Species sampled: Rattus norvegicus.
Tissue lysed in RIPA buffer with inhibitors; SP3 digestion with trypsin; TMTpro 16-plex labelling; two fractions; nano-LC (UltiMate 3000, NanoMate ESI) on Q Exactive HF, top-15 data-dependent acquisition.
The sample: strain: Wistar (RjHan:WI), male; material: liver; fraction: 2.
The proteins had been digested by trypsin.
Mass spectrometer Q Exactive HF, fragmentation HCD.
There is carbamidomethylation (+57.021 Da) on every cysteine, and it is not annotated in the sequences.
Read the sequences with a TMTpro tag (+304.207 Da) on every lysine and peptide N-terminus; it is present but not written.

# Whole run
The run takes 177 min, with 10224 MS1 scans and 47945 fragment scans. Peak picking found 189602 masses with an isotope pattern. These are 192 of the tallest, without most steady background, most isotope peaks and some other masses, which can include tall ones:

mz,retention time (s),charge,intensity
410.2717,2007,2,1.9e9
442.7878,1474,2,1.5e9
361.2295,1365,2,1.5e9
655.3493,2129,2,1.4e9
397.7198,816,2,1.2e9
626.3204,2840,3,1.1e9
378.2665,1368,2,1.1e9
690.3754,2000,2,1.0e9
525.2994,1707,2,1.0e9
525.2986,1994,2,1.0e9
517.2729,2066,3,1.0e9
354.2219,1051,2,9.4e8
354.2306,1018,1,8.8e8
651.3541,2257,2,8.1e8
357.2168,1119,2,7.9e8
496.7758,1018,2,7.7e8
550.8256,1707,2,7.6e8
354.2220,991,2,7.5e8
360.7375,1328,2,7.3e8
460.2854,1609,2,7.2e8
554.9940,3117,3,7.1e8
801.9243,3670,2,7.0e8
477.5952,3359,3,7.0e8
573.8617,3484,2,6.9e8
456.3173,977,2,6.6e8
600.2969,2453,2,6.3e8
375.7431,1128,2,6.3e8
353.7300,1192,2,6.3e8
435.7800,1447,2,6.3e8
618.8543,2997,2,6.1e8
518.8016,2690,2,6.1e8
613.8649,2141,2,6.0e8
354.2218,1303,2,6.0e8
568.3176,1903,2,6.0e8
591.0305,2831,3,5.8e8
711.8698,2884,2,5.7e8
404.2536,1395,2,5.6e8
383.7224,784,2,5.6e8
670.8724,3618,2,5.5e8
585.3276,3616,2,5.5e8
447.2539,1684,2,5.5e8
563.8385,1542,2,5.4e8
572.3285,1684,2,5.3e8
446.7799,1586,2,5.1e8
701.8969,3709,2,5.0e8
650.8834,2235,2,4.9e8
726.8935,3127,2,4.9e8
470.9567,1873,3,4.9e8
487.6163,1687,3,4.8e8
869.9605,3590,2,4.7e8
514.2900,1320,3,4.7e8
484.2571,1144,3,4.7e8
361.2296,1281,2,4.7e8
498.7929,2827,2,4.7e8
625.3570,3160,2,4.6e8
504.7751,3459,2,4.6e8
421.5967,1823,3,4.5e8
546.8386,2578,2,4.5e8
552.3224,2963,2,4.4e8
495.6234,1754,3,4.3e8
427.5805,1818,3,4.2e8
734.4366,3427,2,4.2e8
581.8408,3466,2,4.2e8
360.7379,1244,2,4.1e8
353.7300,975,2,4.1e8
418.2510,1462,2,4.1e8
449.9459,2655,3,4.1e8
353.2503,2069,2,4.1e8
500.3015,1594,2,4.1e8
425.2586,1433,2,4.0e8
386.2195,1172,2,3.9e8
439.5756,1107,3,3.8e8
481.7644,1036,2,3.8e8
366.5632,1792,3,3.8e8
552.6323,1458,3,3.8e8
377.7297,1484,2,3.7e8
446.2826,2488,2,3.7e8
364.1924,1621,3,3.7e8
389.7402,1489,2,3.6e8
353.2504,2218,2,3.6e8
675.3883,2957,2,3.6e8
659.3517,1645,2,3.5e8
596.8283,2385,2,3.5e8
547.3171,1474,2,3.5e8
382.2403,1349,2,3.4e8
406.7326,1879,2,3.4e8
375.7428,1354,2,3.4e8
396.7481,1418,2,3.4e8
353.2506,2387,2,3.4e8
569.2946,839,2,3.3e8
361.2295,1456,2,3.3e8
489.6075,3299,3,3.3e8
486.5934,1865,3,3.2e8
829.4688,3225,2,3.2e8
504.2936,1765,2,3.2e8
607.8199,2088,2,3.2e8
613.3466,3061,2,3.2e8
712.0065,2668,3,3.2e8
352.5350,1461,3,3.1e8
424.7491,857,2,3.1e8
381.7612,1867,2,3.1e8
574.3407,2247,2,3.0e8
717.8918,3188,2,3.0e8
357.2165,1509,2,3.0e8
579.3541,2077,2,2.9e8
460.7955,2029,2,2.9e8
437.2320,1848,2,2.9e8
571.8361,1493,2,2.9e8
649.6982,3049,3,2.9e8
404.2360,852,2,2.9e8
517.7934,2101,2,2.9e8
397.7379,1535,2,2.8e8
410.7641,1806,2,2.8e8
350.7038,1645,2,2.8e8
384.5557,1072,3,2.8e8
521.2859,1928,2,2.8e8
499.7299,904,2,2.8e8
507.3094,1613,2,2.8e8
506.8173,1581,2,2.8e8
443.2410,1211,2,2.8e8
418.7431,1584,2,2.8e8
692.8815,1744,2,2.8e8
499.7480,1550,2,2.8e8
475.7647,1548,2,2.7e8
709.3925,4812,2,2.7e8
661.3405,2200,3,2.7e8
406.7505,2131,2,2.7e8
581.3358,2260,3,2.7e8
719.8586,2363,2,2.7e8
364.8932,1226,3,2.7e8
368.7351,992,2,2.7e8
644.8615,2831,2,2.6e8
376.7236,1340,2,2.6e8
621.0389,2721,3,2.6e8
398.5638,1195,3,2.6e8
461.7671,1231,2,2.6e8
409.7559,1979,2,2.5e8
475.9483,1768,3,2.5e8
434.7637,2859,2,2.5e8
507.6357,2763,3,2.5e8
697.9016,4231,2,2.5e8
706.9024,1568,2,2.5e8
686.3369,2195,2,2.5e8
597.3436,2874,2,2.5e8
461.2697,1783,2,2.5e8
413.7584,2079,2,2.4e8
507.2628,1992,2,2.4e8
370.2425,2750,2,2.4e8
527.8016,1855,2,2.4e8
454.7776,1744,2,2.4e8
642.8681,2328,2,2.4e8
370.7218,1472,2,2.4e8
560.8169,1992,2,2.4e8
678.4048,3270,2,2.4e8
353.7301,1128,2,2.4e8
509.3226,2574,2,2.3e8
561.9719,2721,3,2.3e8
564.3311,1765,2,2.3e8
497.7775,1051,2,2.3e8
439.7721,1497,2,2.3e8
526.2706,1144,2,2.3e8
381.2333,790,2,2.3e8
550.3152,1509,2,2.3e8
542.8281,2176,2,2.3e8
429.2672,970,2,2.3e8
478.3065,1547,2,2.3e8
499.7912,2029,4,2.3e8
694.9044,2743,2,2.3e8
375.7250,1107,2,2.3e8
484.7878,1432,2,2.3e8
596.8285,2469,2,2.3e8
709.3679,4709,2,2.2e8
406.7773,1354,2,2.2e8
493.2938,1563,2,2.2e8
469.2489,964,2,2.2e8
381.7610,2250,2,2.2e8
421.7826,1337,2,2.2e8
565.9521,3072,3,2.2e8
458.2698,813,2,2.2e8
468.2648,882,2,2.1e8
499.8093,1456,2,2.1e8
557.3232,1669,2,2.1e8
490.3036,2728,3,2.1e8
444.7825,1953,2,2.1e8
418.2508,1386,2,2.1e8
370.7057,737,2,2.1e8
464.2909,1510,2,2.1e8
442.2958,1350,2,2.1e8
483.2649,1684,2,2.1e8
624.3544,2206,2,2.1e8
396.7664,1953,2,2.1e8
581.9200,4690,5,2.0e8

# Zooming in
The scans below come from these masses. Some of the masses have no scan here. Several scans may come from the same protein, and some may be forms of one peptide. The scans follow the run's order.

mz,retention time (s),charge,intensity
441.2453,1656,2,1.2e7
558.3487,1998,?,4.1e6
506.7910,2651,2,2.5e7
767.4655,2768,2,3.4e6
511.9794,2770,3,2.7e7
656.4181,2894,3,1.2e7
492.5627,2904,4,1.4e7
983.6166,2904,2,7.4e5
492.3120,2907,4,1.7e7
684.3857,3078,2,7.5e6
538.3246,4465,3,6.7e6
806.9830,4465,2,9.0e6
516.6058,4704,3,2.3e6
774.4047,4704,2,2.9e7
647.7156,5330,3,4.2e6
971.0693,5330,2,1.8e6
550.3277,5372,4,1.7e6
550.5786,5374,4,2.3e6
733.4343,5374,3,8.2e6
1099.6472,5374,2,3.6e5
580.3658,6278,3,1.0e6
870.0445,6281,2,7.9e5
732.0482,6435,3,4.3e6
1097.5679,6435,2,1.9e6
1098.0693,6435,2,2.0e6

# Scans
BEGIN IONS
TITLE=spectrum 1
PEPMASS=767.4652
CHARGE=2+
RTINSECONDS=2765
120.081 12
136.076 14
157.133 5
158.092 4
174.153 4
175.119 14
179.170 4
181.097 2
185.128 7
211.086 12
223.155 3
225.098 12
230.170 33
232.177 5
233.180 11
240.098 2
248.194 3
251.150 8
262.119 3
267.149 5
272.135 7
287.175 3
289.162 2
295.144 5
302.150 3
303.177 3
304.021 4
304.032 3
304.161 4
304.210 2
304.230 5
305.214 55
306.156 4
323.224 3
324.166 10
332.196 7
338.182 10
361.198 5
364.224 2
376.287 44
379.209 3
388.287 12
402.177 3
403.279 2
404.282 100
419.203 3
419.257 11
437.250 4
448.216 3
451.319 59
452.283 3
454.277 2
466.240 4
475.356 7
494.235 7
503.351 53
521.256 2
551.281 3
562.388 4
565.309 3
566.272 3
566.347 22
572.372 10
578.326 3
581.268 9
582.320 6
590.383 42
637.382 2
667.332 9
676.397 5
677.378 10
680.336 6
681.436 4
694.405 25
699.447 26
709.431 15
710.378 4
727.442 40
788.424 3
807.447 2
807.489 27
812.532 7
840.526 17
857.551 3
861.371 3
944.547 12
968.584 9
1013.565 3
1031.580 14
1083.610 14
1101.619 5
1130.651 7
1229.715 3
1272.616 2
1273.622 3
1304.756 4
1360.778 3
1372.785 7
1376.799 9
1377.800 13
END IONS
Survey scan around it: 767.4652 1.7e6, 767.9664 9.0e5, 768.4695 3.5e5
Candidate: VVSHLQDK 99%
Annotated peaks:
223.155  HL-CO internal
225.098  SH internal
251.150  HL internal
305.214  intact tag
306.156  VSH-H2O internal
324.166  VSH internal
338.182  SHL internal
364.224  b4^2+
376.287  a1
379.209  HLQ internal
404.282  b1
437.250  VSHL internal
451.319  y1
466.240  SHLQ internal
475.356  a2
494.235  HLQD internal
503.351  b2
562.388  a3
566.347  y2
572.372  b3-H2O
590.383  b3
676.397  y3-H2O
677.378  y3-NH3
694.405  y3
699.447  a4
709.431  b4-H2O
727.442  b4
807.489  y4
812.532  a5
840.526  b5
944.547  y5
968.584  b6
1013.565  y6-H2O
1031.580  y6
1083.610  b7
1130.651  y7

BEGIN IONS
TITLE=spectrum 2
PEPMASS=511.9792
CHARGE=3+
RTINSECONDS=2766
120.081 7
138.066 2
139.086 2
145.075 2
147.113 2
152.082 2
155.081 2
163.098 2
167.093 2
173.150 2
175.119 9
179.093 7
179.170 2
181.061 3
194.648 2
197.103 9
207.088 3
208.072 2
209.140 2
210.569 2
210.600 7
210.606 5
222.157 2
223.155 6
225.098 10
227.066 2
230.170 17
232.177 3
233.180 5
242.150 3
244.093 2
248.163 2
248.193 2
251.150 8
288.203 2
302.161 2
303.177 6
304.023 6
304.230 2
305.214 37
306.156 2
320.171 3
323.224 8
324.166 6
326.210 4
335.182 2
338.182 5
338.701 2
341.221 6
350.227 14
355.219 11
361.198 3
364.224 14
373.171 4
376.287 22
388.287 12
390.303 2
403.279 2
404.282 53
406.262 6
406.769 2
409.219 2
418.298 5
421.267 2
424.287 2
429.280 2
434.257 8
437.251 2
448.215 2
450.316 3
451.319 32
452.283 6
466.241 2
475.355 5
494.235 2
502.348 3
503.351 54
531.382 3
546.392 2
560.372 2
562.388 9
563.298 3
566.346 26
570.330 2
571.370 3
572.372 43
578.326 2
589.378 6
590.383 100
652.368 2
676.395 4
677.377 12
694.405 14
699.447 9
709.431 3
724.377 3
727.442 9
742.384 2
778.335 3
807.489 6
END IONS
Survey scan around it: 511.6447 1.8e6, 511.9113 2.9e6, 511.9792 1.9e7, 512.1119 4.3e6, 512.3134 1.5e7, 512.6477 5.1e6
Same neutral mass as scan 1, in a different charge state and at about the same time. The peaks in common include that scan's b2, b3, b4, b4^2+, y1, y2, y3 and y4.
Candidate: VVSHLQDK 99%
Annotated peaks:
197.103  SH-CO internal
207.088  SH-H2O internal
223.155  HL-CO internal
225.098  SH internal
242.150  LQ internal
244.093  QD internal
251.150  HL internal
305.214  intact tag
306.156  VSH-H2O internal
320.171  SHL-H2O internal
324.166  VSH internal
338.182  SHL internal
338.701  y3-H2O^2+
355.219  b4-H2O^2+
364.224  b4^2+
376.287  a1
404.282  b1
437.251  VSHL internal
451.319  y1
466.241  SHLQ internal
475.355  a2
494.235  HLQD internal
503.351  b2
562.388  a3
566.346  y2
572.372  b3-H2O
590.383  b3
676.395  y3-H2O
677.377  y3-NH3
694.405  y3
699.447  a4
709.431  b4-H2O
727.442  b4
807.489  y4

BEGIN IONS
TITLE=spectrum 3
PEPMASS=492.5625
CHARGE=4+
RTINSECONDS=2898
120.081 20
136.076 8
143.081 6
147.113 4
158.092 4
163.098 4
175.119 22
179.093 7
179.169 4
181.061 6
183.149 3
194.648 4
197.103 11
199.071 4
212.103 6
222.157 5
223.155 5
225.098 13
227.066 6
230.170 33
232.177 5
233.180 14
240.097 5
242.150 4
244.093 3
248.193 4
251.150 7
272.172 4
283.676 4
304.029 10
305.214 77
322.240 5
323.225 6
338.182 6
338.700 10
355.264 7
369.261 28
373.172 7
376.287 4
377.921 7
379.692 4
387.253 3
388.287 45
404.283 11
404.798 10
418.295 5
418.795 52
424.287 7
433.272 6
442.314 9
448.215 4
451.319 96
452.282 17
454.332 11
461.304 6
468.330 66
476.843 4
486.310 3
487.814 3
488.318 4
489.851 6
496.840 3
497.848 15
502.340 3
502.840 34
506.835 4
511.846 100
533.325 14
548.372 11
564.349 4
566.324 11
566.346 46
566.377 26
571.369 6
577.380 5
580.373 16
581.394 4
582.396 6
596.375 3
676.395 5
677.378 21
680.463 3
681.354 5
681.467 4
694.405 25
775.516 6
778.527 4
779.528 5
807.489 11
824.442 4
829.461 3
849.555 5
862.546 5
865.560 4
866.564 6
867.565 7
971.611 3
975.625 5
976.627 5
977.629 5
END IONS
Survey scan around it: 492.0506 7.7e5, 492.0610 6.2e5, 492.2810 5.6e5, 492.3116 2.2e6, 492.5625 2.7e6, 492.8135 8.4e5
Candidate: KVVSHLQDK with an M+1 precursor 99%
Annotated peaks:
197.103  SH-CO internal
223.155  HL-CO internal
225.098  SH internal
242.150  LQ internal
244.093  QD internal
251.150  HL internal
283.676  y2^2+
305.214  intact tag
338.182  SHL internal
338.700  y3-H2O^2+
369.261  b1^2+
387.253  b5^3+
418.795  b2^2+
451.319  y1
468.330  b3^2+
487.814  p-H2O^4+
502.840  b4-H2O^2+
511.846  b4^2+
566.346  y2
571.369  b5-H2O^2+
580.373  b5^2+
676.395  y3-H2O
677.378  y3-NH3
694.405  y3
807.489  y4

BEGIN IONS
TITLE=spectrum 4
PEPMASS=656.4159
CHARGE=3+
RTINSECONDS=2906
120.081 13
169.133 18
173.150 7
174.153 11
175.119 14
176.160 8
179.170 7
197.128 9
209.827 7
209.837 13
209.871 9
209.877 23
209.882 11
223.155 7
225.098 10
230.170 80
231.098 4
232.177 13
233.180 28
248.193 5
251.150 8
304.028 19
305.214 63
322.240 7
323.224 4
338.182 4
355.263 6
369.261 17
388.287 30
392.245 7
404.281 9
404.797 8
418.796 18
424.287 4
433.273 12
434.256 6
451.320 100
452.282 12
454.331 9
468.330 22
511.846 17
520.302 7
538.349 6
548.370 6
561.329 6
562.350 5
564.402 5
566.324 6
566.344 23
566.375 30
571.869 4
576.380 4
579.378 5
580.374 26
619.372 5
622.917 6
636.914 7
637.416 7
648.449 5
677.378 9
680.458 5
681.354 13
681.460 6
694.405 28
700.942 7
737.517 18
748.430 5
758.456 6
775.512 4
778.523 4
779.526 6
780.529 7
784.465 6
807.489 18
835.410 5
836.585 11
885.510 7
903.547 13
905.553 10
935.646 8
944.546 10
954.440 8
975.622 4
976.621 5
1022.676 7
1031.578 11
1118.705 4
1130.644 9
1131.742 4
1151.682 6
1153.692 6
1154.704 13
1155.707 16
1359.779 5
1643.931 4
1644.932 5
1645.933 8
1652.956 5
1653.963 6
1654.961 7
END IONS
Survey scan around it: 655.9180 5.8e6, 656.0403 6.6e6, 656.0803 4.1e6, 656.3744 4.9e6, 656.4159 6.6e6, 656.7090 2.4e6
Candidate: KVVSHLQDK with an M+1 precursor 99%
Annotated peaks:
305.214  intact tag
338.182  SHL internal
369.261  b1^2+
418.796  b2^2+
451.320  y1
468.330  b3^2+
511.846  b4^2+
566.344  y2
580.374  b5^2+
636.914  b6^2+
637.416  b6^2+ M+1
677.378  y3-NH3
694.405  y3
700.942  b7^2+
737.517  b1
758.456  b8^2+
807.489  y4
836.585  b2
935.646  b3
944.546  y5
1022.676  b4
1031.578  y6
1130.644  y7

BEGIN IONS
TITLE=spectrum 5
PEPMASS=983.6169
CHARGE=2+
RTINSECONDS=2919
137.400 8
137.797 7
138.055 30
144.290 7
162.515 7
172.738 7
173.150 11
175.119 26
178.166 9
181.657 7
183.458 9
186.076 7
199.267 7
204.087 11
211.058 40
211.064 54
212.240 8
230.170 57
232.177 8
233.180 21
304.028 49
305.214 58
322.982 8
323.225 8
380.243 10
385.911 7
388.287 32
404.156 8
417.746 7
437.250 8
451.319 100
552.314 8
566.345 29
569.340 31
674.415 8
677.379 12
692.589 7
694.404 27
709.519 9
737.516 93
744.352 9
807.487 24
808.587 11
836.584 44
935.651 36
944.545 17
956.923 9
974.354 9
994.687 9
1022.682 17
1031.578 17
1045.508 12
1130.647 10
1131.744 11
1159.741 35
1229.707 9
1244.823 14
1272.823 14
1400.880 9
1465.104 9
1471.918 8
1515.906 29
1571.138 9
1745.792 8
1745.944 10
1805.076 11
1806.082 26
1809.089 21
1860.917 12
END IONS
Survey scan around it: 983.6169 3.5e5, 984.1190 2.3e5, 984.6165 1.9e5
Against scan 1, this peptide measures about 432.30 Da heavier. Shared peaks include that scan's y1, y2, y3, y4, y5, y6 and y7. Moved by the same mass: that scan's b1 to 836.584 (b2 here), b2 to 935.651 (b3 here), b3 to 1022.682 (b4 here), b4 to 1159.741 (b5 here), b5 to 1272.823 (b6 here).
Candidate: KVVSHLQDK 99%
Annotated peaks:
305.214  intact tag
437.250  VSHL internal
451.319  y1
566.345  y2
677.379  y3-NH3
694.404  y3
709.519  a1
737.516  b1
807.487  y4
808.587  a2
836.584  b2
935.651  b3
944.545  y5
994.687  a4
1022.682  b4
1031.578  y6
1130.647  y7
1131.744  a5
1159.741  b5
1229.707  y8
1244.823  a6
1272.823  b6
1400.880  b7
1515.906  b8

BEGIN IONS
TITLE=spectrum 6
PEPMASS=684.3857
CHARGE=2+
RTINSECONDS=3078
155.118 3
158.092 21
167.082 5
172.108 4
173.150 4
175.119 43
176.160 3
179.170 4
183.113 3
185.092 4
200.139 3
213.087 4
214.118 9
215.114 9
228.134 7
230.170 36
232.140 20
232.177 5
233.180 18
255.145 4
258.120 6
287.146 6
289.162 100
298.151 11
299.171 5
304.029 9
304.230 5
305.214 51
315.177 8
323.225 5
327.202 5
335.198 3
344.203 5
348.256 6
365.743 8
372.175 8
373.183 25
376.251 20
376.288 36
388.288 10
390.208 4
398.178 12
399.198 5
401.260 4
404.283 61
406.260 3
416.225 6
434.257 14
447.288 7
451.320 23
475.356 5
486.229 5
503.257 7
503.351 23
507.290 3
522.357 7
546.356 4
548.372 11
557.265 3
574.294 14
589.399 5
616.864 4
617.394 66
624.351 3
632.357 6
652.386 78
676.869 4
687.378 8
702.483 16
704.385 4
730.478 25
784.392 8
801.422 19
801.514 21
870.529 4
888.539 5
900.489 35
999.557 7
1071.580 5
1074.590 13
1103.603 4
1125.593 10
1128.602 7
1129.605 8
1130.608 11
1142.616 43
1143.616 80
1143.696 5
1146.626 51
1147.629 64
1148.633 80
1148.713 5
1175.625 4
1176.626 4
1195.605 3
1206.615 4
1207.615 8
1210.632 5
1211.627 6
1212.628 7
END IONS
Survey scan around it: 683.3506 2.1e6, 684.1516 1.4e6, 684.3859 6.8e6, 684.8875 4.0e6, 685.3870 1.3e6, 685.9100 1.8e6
Candidate: VVNIASTM[+15.9949]GR 99%
Annotated peaks:
158.092  y1-NH3
175.119  y1
215.114  y2-NH3
232.140  y2
299.171  NIA internal
305.214  intact tag
315.177  y3-CH4SO
327.202  VNI internal
376.288  a1
404.283  b1
416.225  y4-CH4SO
475.356  a2
503.257  y5-CH4SO
503.351  b2
574.294  y6-CH4SO
589.399  a3
617.394  b3
652.386  p-CH4SO^2+
687.378  y7-CH4SO
702.483  a4
730.478  b4
801.422  y8-CH4SO
801.514  b5
870.529  b6-H2O
888.539  b6
900.489  y9-CH4SO
1176.626  b9-NH3

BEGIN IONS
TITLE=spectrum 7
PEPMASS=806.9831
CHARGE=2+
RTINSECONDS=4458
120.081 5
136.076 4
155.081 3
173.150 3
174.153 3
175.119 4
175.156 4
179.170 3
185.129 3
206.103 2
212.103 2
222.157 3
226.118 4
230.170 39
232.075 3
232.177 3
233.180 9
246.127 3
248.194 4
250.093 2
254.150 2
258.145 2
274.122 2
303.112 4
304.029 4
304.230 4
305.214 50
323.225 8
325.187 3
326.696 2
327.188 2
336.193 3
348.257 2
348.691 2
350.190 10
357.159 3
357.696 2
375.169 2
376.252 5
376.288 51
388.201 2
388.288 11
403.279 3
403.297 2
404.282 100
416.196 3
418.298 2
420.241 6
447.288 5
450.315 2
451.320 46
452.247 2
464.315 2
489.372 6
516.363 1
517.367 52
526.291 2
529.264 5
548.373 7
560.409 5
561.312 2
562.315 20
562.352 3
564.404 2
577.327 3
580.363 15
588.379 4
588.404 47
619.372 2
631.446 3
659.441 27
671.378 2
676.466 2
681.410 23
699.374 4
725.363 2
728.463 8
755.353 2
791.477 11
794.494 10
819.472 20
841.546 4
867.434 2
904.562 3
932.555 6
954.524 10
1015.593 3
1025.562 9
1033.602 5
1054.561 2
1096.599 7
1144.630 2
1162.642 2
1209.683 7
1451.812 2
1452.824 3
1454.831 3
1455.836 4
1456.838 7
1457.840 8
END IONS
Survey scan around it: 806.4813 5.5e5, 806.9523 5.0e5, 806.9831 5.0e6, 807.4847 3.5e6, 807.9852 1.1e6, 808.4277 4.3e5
Candidate: VLAACLTEK 99%
Annotated peaks:
185.129  LA internal
232.075  AC internal
246.127  CL-CO internal
274.122  CL internal
303.112  AAC internal
305.214  intact tag
357.159  CLT-H2O internal
375.169  CLT internal
376.288  a1
404.282  b1
416.196  LAAC internal
451.320  y1
489.372  a2
517.367  b2
560.409  a3
562.352  y2-H2O
580.363  y2
588.404  b3
631.446  a4
659.441  b4
681.410  y3
791.477  a5
794.494  y4
819.472  b5
904.562  a6
932.555  b6
954.524  y5
1015.593  b7-H2O
1025.562  y6
1033.602  b7
1096.599  y7
1144.630  b8-H2O
1162.642  b8
1209.683  y8

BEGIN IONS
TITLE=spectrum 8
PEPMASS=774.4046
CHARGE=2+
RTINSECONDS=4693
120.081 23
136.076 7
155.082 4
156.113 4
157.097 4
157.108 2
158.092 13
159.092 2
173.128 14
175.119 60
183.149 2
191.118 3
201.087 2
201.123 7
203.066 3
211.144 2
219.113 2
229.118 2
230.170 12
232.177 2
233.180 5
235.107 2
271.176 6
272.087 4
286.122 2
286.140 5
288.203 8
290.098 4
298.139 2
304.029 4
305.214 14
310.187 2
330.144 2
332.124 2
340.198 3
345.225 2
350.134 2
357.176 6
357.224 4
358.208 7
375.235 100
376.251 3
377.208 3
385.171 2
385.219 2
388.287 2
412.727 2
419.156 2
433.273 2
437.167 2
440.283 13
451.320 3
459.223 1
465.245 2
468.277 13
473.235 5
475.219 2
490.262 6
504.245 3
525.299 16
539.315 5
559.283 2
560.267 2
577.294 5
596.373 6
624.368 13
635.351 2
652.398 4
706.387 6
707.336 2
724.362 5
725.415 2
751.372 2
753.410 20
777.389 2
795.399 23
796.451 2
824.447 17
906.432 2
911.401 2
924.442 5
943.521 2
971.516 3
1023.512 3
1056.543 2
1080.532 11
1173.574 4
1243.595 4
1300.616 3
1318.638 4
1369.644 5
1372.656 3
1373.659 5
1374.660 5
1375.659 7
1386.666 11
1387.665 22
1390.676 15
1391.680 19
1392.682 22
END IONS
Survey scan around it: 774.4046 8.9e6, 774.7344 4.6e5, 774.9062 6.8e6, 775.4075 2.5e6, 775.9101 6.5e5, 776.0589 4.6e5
Candidate: YGVEAFSDSLR 99%
Annotated peaks:
120.081  Imm-F
136.076  Imm-Y
157.097  GV internal
157.108  y1-H2O
158.092  y1-NH3
173.128  SL-CO internal
175.119  y1
191.118  AF-CO internal
201.087  EA internal
201.123  SL internal
203.066  SD internal
219.113  AF internal
229.118  VE internal
235.107  FS internal
271.176  y2-NH3
272.087  SDS-H2O internal
286.140  GVE internal
288.203  y2
290.098  SDS internal
305.214  intact tag
332.124  FSD-H2O internal
350.134  FSD internal
357.176  GVEA internal
357.224  y3-H2O
358.208  y3-NH3
375.235  y3
437.167  FSDS internal
440.283  a1
468.277  b1
473.235  y4-NH3
490.262  y4
525.299  b2
559.283  y5-H2O
560.267  y5-NH3
577.294  y5
596.373  a3
624.368  b3
707.336  y6-NH3
724.362  y6
725.415  a4
753.410  b4
777.389  y7-H2O
795.399  y7
796.451  a5
824.447  b5
906.432  y8-H2O
924.442  y8
943.521  a6
971.516  b6
1023.512  y9
1080.532  y10
1173.574  b8

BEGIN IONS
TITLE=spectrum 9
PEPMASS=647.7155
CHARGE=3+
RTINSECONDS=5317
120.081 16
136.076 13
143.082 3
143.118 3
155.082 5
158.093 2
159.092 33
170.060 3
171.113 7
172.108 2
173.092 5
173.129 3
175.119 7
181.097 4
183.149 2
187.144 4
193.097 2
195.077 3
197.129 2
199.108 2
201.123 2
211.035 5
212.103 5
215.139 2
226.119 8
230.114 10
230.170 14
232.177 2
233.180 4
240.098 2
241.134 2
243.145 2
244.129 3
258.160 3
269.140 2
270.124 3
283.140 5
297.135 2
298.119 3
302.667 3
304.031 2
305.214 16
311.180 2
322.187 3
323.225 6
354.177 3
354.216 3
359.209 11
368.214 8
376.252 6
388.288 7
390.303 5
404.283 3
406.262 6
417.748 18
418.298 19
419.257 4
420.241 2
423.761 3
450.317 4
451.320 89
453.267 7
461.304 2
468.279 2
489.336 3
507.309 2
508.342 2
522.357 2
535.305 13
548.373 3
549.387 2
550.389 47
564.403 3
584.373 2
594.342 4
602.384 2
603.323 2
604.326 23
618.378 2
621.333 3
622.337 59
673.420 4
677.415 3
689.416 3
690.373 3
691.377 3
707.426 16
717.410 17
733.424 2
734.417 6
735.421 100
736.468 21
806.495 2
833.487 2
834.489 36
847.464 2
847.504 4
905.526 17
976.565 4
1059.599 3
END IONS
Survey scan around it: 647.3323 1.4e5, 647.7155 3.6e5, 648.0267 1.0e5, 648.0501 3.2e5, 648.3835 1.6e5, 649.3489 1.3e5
Candidate: TESIVAATQWVK 99%
Annotated peaks:
143.082  AA internal
143.118  VA-CO internal
155.082  AT-H2O internal
159.092  Imm-W
171.113  VA internal
173.092  AT internal
173.129  SI-CO internal
201.123  SI internal
212.103  TQ-H2O internal
226.119  AAT-H2O internal
230.114  TQ internal
244.129  AAT internal
305.214  intact tag
406.262  b1
451.320  y1
507.309  a2
535.305  b2
550.389  y2
594.342  a3
604.326  b3-H2O
622.337  b3
707.426  a4
717.410  b4-H2O
735.421  b4
736.468  y3
806.495  a5
834.489  b5
847.504  y4-NH3
905.526  b6
976.565  b7
1059.599  b8-H2O

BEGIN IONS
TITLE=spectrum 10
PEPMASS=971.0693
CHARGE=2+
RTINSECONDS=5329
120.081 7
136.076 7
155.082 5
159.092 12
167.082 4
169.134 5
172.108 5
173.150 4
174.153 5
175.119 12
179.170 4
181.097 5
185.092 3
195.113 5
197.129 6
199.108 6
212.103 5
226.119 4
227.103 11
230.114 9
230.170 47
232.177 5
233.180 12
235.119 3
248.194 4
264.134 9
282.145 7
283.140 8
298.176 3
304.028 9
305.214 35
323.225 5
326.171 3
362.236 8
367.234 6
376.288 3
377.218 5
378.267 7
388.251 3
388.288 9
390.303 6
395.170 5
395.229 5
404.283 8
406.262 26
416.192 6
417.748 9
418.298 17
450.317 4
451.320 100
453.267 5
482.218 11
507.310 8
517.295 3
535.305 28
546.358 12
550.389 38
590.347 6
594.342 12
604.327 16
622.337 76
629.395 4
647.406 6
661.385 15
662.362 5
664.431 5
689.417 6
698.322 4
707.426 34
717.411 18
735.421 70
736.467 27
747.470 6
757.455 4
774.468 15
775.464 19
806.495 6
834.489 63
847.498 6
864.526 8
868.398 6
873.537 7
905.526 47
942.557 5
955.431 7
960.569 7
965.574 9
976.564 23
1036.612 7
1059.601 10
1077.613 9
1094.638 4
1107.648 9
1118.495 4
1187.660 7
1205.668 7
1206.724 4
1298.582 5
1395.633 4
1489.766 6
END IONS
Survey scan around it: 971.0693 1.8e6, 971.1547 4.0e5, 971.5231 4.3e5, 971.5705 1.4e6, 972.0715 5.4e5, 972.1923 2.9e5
The same neutral mass as scan 9, at another charge and at about the same time. The peaks in common include that scan's b3, b4, b5, b6, b7, y1, y2 and y3.
Candidate: TESIVAATQWVK 99%
Annotated peaks:
159.092  Imm-W
212.103  TQ-H2O internal
230.114  TQ internal
305.214  intact tag
378.267  a1
406.262  b1
416.192  TQW internal
451.320  y1
507.310  a2
517.295  b2-H2O
535.305  b2
550.389  y2
594.342  a3
604.327  b3-H2O
622.337  b3
707.426  a4
717.411  b4-H2O
735.421  b4
736.467  y3
806.495  a5
834.489  b5
847.498  y4-NH3
864.526  y4
905.526  b6
965.574  y5
976.564  b7
1036.612  y6
1059.601  b8-H2O
1077.613  b8
1107.648  y7
1187.660  b9-H2O
1205.668  b9
1206.724  y8

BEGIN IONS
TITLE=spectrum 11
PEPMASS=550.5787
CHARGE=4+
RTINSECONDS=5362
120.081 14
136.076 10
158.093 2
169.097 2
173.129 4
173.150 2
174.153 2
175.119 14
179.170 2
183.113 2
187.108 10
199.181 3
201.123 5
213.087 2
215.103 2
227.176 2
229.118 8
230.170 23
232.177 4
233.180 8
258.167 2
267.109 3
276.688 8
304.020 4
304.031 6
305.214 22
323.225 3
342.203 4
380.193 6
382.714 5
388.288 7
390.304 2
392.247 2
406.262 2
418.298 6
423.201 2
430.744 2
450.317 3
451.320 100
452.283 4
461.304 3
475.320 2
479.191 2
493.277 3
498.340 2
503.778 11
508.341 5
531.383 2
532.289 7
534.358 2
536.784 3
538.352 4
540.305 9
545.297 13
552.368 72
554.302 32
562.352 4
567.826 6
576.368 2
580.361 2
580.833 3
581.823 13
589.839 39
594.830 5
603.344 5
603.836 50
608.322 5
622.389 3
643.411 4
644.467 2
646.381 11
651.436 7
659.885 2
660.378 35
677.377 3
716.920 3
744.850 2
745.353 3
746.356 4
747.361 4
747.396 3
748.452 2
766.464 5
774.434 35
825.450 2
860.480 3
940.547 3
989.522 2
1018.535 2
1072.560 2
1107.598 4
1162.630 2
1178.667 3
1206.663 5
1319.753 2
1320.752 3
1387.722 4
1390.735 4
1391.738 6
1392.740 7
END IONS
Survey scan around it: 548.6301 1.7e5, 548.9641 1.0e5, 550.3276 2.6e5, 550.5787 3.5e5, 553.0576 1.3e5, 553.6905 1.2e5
Candidate: TSDRLETVILDVTK with an M+1 precursor 99%
Annotated peaks:
173.129  TV-CO internal
183.113  TV-H2O internal
187.108  DV-CO internal
199.181  IL-CO internal
201.123  TV internal
215.103  DV internal
227.176  IL internal
229.118  LD internal
276.688  y2^2+
305.214  intact tag
342.203  ILD internal
382.714  b4^2+
406.262  b1
430.744  b5-NH3^2+
451.320  y1
503.778  b6^2+
534.358  y2-H2O
545.297  b7-H2O^2+
552.368  y2
554.302  b7^2+
594.830  b8-H2O^2+
603.836  b8^2+
608.322  b3
651.436  y3
660.378  b9^2+
716.920  b10^2+
747.396  b4-NH3
748.452  y4-H2O
766.464  y4
774.434  b11^2+
860.480  b5-NH3
989.522  b6-NH3
1107.598  b7
1178.667  a8
1206.663  b8
1319.753  b9
1320.752  b9 M+1

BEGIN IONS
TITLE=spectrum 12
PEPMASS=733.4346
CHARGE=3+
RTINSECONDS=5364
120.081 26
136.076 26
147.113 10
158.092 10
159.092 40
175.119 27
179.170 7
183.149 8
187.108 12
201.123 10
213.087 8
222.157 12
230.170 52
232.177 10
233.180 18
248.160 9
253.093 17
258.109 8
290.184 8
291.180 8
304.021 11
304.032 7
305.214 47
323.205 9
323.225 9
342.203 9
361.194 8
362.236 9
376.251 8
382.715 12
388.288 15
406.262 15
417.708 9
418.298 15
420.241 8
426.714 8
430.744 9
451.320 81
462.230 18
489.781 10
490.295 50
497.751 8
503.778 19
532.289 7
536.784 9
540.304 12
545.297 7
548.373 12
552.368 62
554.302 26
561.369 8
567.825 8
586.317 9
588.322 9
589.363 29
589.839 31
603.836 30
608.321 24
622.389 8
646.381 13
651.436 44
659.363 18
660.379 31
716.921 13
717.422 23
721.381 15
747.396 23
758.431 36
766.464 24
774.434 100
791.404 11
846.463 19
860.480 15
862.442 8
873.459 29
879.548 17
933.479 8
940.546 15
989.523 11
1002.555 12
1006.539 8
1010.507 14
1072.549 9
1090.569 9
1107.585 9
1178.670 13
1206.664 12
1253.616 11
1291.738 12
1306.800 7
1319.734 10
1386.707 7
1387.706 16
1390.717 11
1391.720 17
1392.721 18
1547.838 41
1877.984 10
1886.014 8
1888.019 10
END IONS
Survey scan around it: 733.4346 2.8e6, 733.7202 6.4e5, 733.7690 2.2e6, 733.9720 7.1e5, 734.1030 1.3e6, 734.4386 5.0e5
Candidate: TSDRLETVILDVTK 99%
Annotated peaks:
305.214  intact tag
342.203  ILD internal
382.715  b4^2+
406.262  b1
430.744  b5-NH3^2+
451.320  y1
503.778  b6^2+
545.297  b7-H2O^2+
552.368  y2
554.302  b7^2+
603.836  b8^2+
608.321  b3
651.436  y3
660.379  b9^2+
716.921  b10^2+
717.422  b10^2+ M+1
747.396  b4-NH3
766.464  y4
774.434  b11^2+
860.480  b5-NH3
879.548  y5
989.523  b6-NH3
1090.569  b7-NH3
1178.670  a8
1206.664  b8

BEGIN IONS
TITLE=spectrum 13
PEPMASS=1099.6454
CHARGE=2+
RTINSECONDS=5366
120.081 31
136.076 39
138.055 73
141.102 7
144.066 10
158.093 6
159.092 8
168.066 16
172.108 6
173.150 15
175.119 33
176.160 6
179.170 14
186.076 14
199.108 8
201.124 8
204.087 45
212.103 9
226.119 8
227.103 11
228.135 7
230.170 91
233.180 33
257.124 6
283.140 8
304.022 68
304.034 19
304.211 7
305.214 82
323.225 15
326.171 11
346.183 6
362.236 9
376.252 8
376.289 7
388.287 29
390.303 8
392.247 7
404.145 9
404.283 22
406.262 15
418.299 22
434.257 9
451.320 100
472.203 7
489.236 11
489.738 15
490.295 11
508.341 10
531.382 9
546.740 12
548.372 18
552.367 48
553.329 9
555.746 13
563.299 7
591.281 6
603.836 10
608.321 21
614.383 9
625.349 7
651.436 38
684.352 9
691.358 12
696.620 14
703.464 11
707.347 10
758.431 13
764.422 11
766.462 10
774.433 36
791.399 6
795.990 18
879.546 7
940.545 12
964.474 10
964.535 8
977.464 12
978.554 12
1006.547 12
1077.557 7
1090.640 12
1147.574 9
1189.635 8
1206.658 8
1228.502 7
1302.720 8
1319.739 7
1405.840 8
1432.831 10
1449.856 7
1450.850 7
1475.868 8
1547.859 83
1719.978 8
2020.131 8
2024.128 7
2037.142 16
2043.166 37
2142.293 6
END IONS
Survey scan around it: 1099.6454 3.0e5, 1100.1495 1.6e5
The same neutral mass as scan 12, at another charge and at about the same time. The peaks in common include that scan's b8, b8^2+, b11^2+, y1, y2, y3, y4 and y5.
Candidate: TSDRLETVILDVTK 99%
Annotated peaks:
305.214  intact tag
406.262  b1
451.320  y1
552.367  y2
603.836  b8^2+
608.321  b3
651.436  y3
764.422  b4
766.462  y4
774.433  b11^2+
795.990  y11^2+
879.546  y5
978.554  a6
1006.547  b6
1090.640  p-H2O^2+
1189.635  b8-NH3
1206.658  b8
1302.720  b9-NH3
1319.739  b9
1432.831  b10
1547.859  b11

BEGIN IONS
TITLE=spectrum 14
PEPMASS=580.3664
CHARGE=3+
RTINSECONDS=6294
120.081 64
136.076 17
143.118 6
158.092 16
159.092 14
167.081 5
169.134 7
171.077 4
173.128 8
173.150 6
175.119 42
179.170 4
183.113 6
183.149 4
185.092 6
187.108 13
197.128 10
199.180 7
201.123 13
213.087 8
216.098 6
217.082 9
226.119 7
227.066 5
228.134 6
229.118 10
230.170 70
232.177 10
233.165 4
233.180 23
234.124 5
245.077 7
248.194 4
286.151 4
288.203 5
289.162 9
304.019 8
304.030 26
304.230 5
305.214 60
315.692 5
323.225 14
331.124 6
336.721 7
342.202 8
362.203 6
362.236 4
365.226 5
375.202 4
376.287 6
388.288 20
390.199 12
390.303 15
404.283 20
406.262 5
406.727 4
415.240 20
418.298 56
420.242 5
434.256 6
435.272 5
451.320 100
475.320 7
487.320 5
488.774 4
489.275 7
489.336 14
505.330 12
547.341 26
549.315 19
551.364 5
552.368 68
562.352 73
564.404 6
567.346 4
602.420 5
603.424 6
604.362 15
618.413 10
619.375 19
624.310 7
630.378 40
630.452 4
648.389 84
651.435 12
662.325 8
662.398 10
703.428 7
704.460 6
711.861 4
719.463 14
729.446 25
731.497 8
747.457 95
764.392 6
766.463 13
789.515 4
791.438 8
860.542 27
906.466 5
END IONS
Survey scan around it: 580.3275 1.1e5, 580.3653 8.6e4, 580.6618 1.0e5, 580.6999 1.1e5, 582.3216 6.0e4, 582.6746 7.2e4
Against scan 13, this peptide measures about 459.20 Da lighter. The peaks in common include scan 13's y1, y2, y3 and y4. Shifted by that mass: scan 13's b6 to 547.341 (b2 here), b8 to 747.457 (b4 here), b9 to 860.542 (b5 here).
Candidate: LETVILDVTK 99%
Annotated peaks:
305.214  intact tag
342.202  ILD internal
390.303  a1
418.298  b1
451.320  y1
547.341  b2
552.368  y2
630.378  b3-H2O
648.389  b3
651.435  y3
719.463  a4
729.446  b4-H2O
747.457  b4
766.463  y4
860.542  b5

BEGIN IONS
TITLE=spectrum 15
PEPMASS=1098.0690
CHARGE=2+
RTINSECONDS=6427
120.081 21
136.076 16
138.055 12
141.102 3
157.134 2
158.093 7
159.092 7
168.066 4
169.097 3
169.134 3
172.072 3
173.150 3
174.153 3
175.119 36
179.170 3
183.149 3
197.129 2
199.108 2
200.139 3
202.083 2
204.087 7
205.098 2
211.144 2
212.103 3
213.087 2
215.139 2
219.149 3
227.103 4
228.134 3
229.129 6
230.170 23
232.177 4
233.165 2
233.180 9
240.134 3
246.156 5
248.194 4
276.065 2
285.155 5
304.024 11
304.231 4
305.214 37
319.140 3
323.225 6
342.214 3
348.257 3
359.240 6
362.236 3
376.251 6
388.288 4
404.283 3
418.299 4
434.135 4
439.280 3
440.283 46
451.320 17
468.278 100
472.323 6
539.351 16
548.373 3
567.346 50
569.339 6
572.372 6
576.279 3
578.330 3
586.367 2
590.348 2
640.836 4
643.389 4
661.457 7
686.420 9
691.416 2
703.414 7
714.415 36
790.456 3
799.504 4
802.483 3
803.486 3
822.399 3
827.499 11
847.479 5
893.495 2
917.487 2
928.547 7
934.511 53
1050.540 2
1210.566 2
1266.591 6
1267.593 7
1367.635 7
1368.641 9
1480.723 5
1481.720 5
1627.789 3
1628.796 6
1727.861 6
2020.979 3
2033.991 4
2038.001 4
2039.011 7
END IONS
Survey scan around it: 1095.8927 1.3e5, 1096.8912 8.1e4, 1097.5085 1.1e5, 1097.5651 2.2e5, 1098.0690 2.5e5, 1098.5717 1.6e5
Candidate: YVFITGCDSGFGNLLAR with an M+1 precursor 99%
Annotated peaks:
120.081  Imm-F
136.076  Imm-Y
158.093  y1-NH3
172.072  GN internal
175.119  y1
197.129  IT-H2O internal
200.139  NL-CO internal
205.098  GF internal
215.139  IT internal
228.134  NL internal
229.129  y2-NH3
246.156  y2
276.065  CD internal
285.155  GNL internal
305.214  intact tag
319.140  FGN internal
342.214  y3-NH3
359.240  y3
434.135  TGCD internal
440.283  a1
468.278  b1
472.323  y4
539.351  a2
567.346  b2
569.339  y5-NH3
586.367  y5
643.389  y6
686.420  a3
714.415  b3
790.456  y7
799.504  a4
827.499  b4
847.479  y8
917.487  y9-NH3
928.547  b5
934.511  y9
1266.591  y12
1267.593  y12 M+1
1367.635  y13
1368.641  y13 M+1
1480.723  y14
1481.720  y14 M+1
1627.789  y15
1628.796  y15 M+1

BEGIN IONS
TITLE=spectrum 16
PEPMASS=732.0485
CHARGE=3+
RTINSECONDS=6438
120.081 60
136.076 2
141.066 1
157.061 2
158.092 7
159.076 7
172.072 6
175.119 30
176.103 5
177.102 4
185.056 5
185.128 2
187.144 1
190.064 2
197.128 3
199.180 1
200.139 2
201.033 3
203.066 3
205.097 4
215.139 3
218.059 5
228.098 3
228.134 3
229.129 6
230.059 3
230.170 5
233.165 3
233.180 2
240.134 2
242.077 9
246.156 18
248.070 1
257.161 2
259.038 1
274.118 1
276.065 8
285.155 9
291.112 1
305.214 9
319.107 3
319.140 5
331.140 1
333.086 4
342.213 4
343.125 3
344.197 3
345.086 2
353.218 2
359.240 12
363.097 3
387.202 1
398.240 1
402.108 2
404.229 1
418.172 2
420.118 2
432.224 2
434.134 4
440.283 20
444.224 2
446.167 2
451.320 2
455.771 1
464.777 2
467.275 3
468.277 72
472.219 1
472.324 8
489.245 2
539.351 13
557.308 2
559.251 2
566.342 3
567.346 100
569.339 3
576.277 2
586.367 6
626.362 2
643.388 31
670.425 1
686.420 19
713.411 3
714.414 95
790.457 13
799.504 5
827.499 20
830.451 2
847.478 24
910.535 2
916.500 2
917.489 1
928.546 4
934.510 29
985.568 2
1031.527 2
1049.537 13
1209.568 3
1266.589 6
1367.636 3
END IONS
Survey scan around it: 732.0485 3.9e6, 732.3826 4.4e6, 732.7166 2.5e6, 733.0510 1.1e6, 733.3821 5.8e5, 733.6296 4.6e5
Candidate: YVFITGCDSGFGNLLAR 99%
Annotated peaks:
120.081  Imm-F
136.076  Imm-Y
141.066  TG-H2O internal
158.092  y1-NH3
159.076  TG internal
172.072  GN internal
175.119  y1
177.102  GF-CO internal
185.056  DS-H2O internal
185.128  LA internal
187.144  IT-CO internal
190.064  GC-CO internal
197.128  IT-H2O internal
200.139  NL-CO internal
203.066  DS internal
205.097  GF internal
215.139  IT internal
218.059  GC internal
228.134  NL internal
229.129  y2-NH3
246.156  y2
248.070  CD-CO internal
276.065  CD internal
285.155  GNL internal
305.214  intact tag
319.107  TGC internal
319.140  FGN internal
333.086  GCD internal
342.213  y3-NH3
345.086  CDS-H2O internal
359.240  y3
363.097  CDS internal
398.240  GNLL internal
420.118  GCDS internal
432.224  FGNL internal
434.134  TGCD internal
440.283  a1
468.277  b1
472.324  y4
539.351  a2
567.346  b2
569.339  y5-NH3
586.367  y5
626.362  y6-NH3
643.388  y6
686.420  a3
714.414  b3
790.457  y7
799.504  a4
827.499  b4
830.451  y8-NH3
847.478  y8
910.535  b5-H2O
916.500  y9-H2O
917.489  y9-NH3
928.546  b5
934.510  y9
985.568  b6
1031.527  y10-H2O
1049.537  y10
1209.568  y11
1266.589  y12
1367.636  y13

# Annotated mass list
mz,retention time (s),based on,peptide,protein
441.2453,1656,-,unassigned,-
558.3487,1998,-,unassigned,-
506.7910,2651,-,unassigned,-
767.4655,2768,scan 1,VVSHLQDK,Rdh7 (or a close relative)
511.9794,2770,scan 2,VVSHLQDK,Rdh7 (or a close relative)
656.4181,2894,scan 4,KVVSHLQDK with an M+1 precursor,Rdh7 (or a close relative)
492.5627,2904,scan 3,KVVSHLQDK with an M+1 precursor,Rdh7 (or a close relative)
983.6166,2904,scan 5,KVVSHLQDK,Rdh7 (or a close relative)
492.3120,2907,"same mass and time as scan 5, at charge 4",KVVSHLQDK,Rdh7 (or a close relative)
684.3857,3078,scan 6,VVNIASTM[+15.9949]GR,Rdh7
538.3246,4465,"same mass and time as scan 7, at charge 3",VLAACLTEK,Rdh7 (or a close relative)
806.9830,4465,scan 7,VLAACLTEK,Rdh7 (or a close relative)
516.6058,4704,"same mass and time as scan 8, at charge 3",YGVEAFSDSLR,Rdh7 (or a close relative)
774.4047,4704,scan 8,YGVEAFSDSLR,Rdh7 (or a close relative)
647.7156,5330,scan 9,TESIVAATQWVK,Rdh7 (or a close relative)
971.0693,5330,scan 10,TESIVAATQWVK,Rdh7 (or a close relative)
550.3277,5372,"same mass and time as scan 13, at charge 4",TSDRLETVILDVTK,Rdh7 (or a close relative)
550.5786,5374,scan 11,TSDRLETVILDVTK with an M+1 precursor,Rdh7 (or a close relative)
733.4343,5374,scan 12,TSDRLETVILDVTK,Rdh7 (or a close relative)
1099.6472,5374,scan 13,TSDRLETVILDVTK,Rdh7 (or a close relative)
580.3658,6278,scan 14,LETVILDVTK,Rdh7 (or a close relative)
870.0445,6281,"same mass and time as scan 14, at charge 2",LETVILDVTK,Rdh7 (or a close relative)
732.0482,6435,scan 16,YVFITGCDSGFGNLLAR,Rdh7 (or a close relative)
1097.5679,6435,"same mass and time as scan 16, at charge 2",YVFITGCDSGFGNLLAR,Rdh7 (or a close relative)
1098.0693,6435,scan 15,YVFITGCDSGFGNLLAR with an M+1 precursor,Rdh7 (or a close relative)

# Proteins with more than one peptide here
- Scans 1, 2, 3, 4, 5, 6, 7, 8, 9, 10, 11, 12, 13, 14, 15 and 16: 9 peptides of Retinol dehydrogenase 7 (Rdh7, P55006). These scans cover residues 22-47, 56-64, 73-98, 159-168 and 181-191 of its 317 residues. 8 of the peptides could also come from a close relative.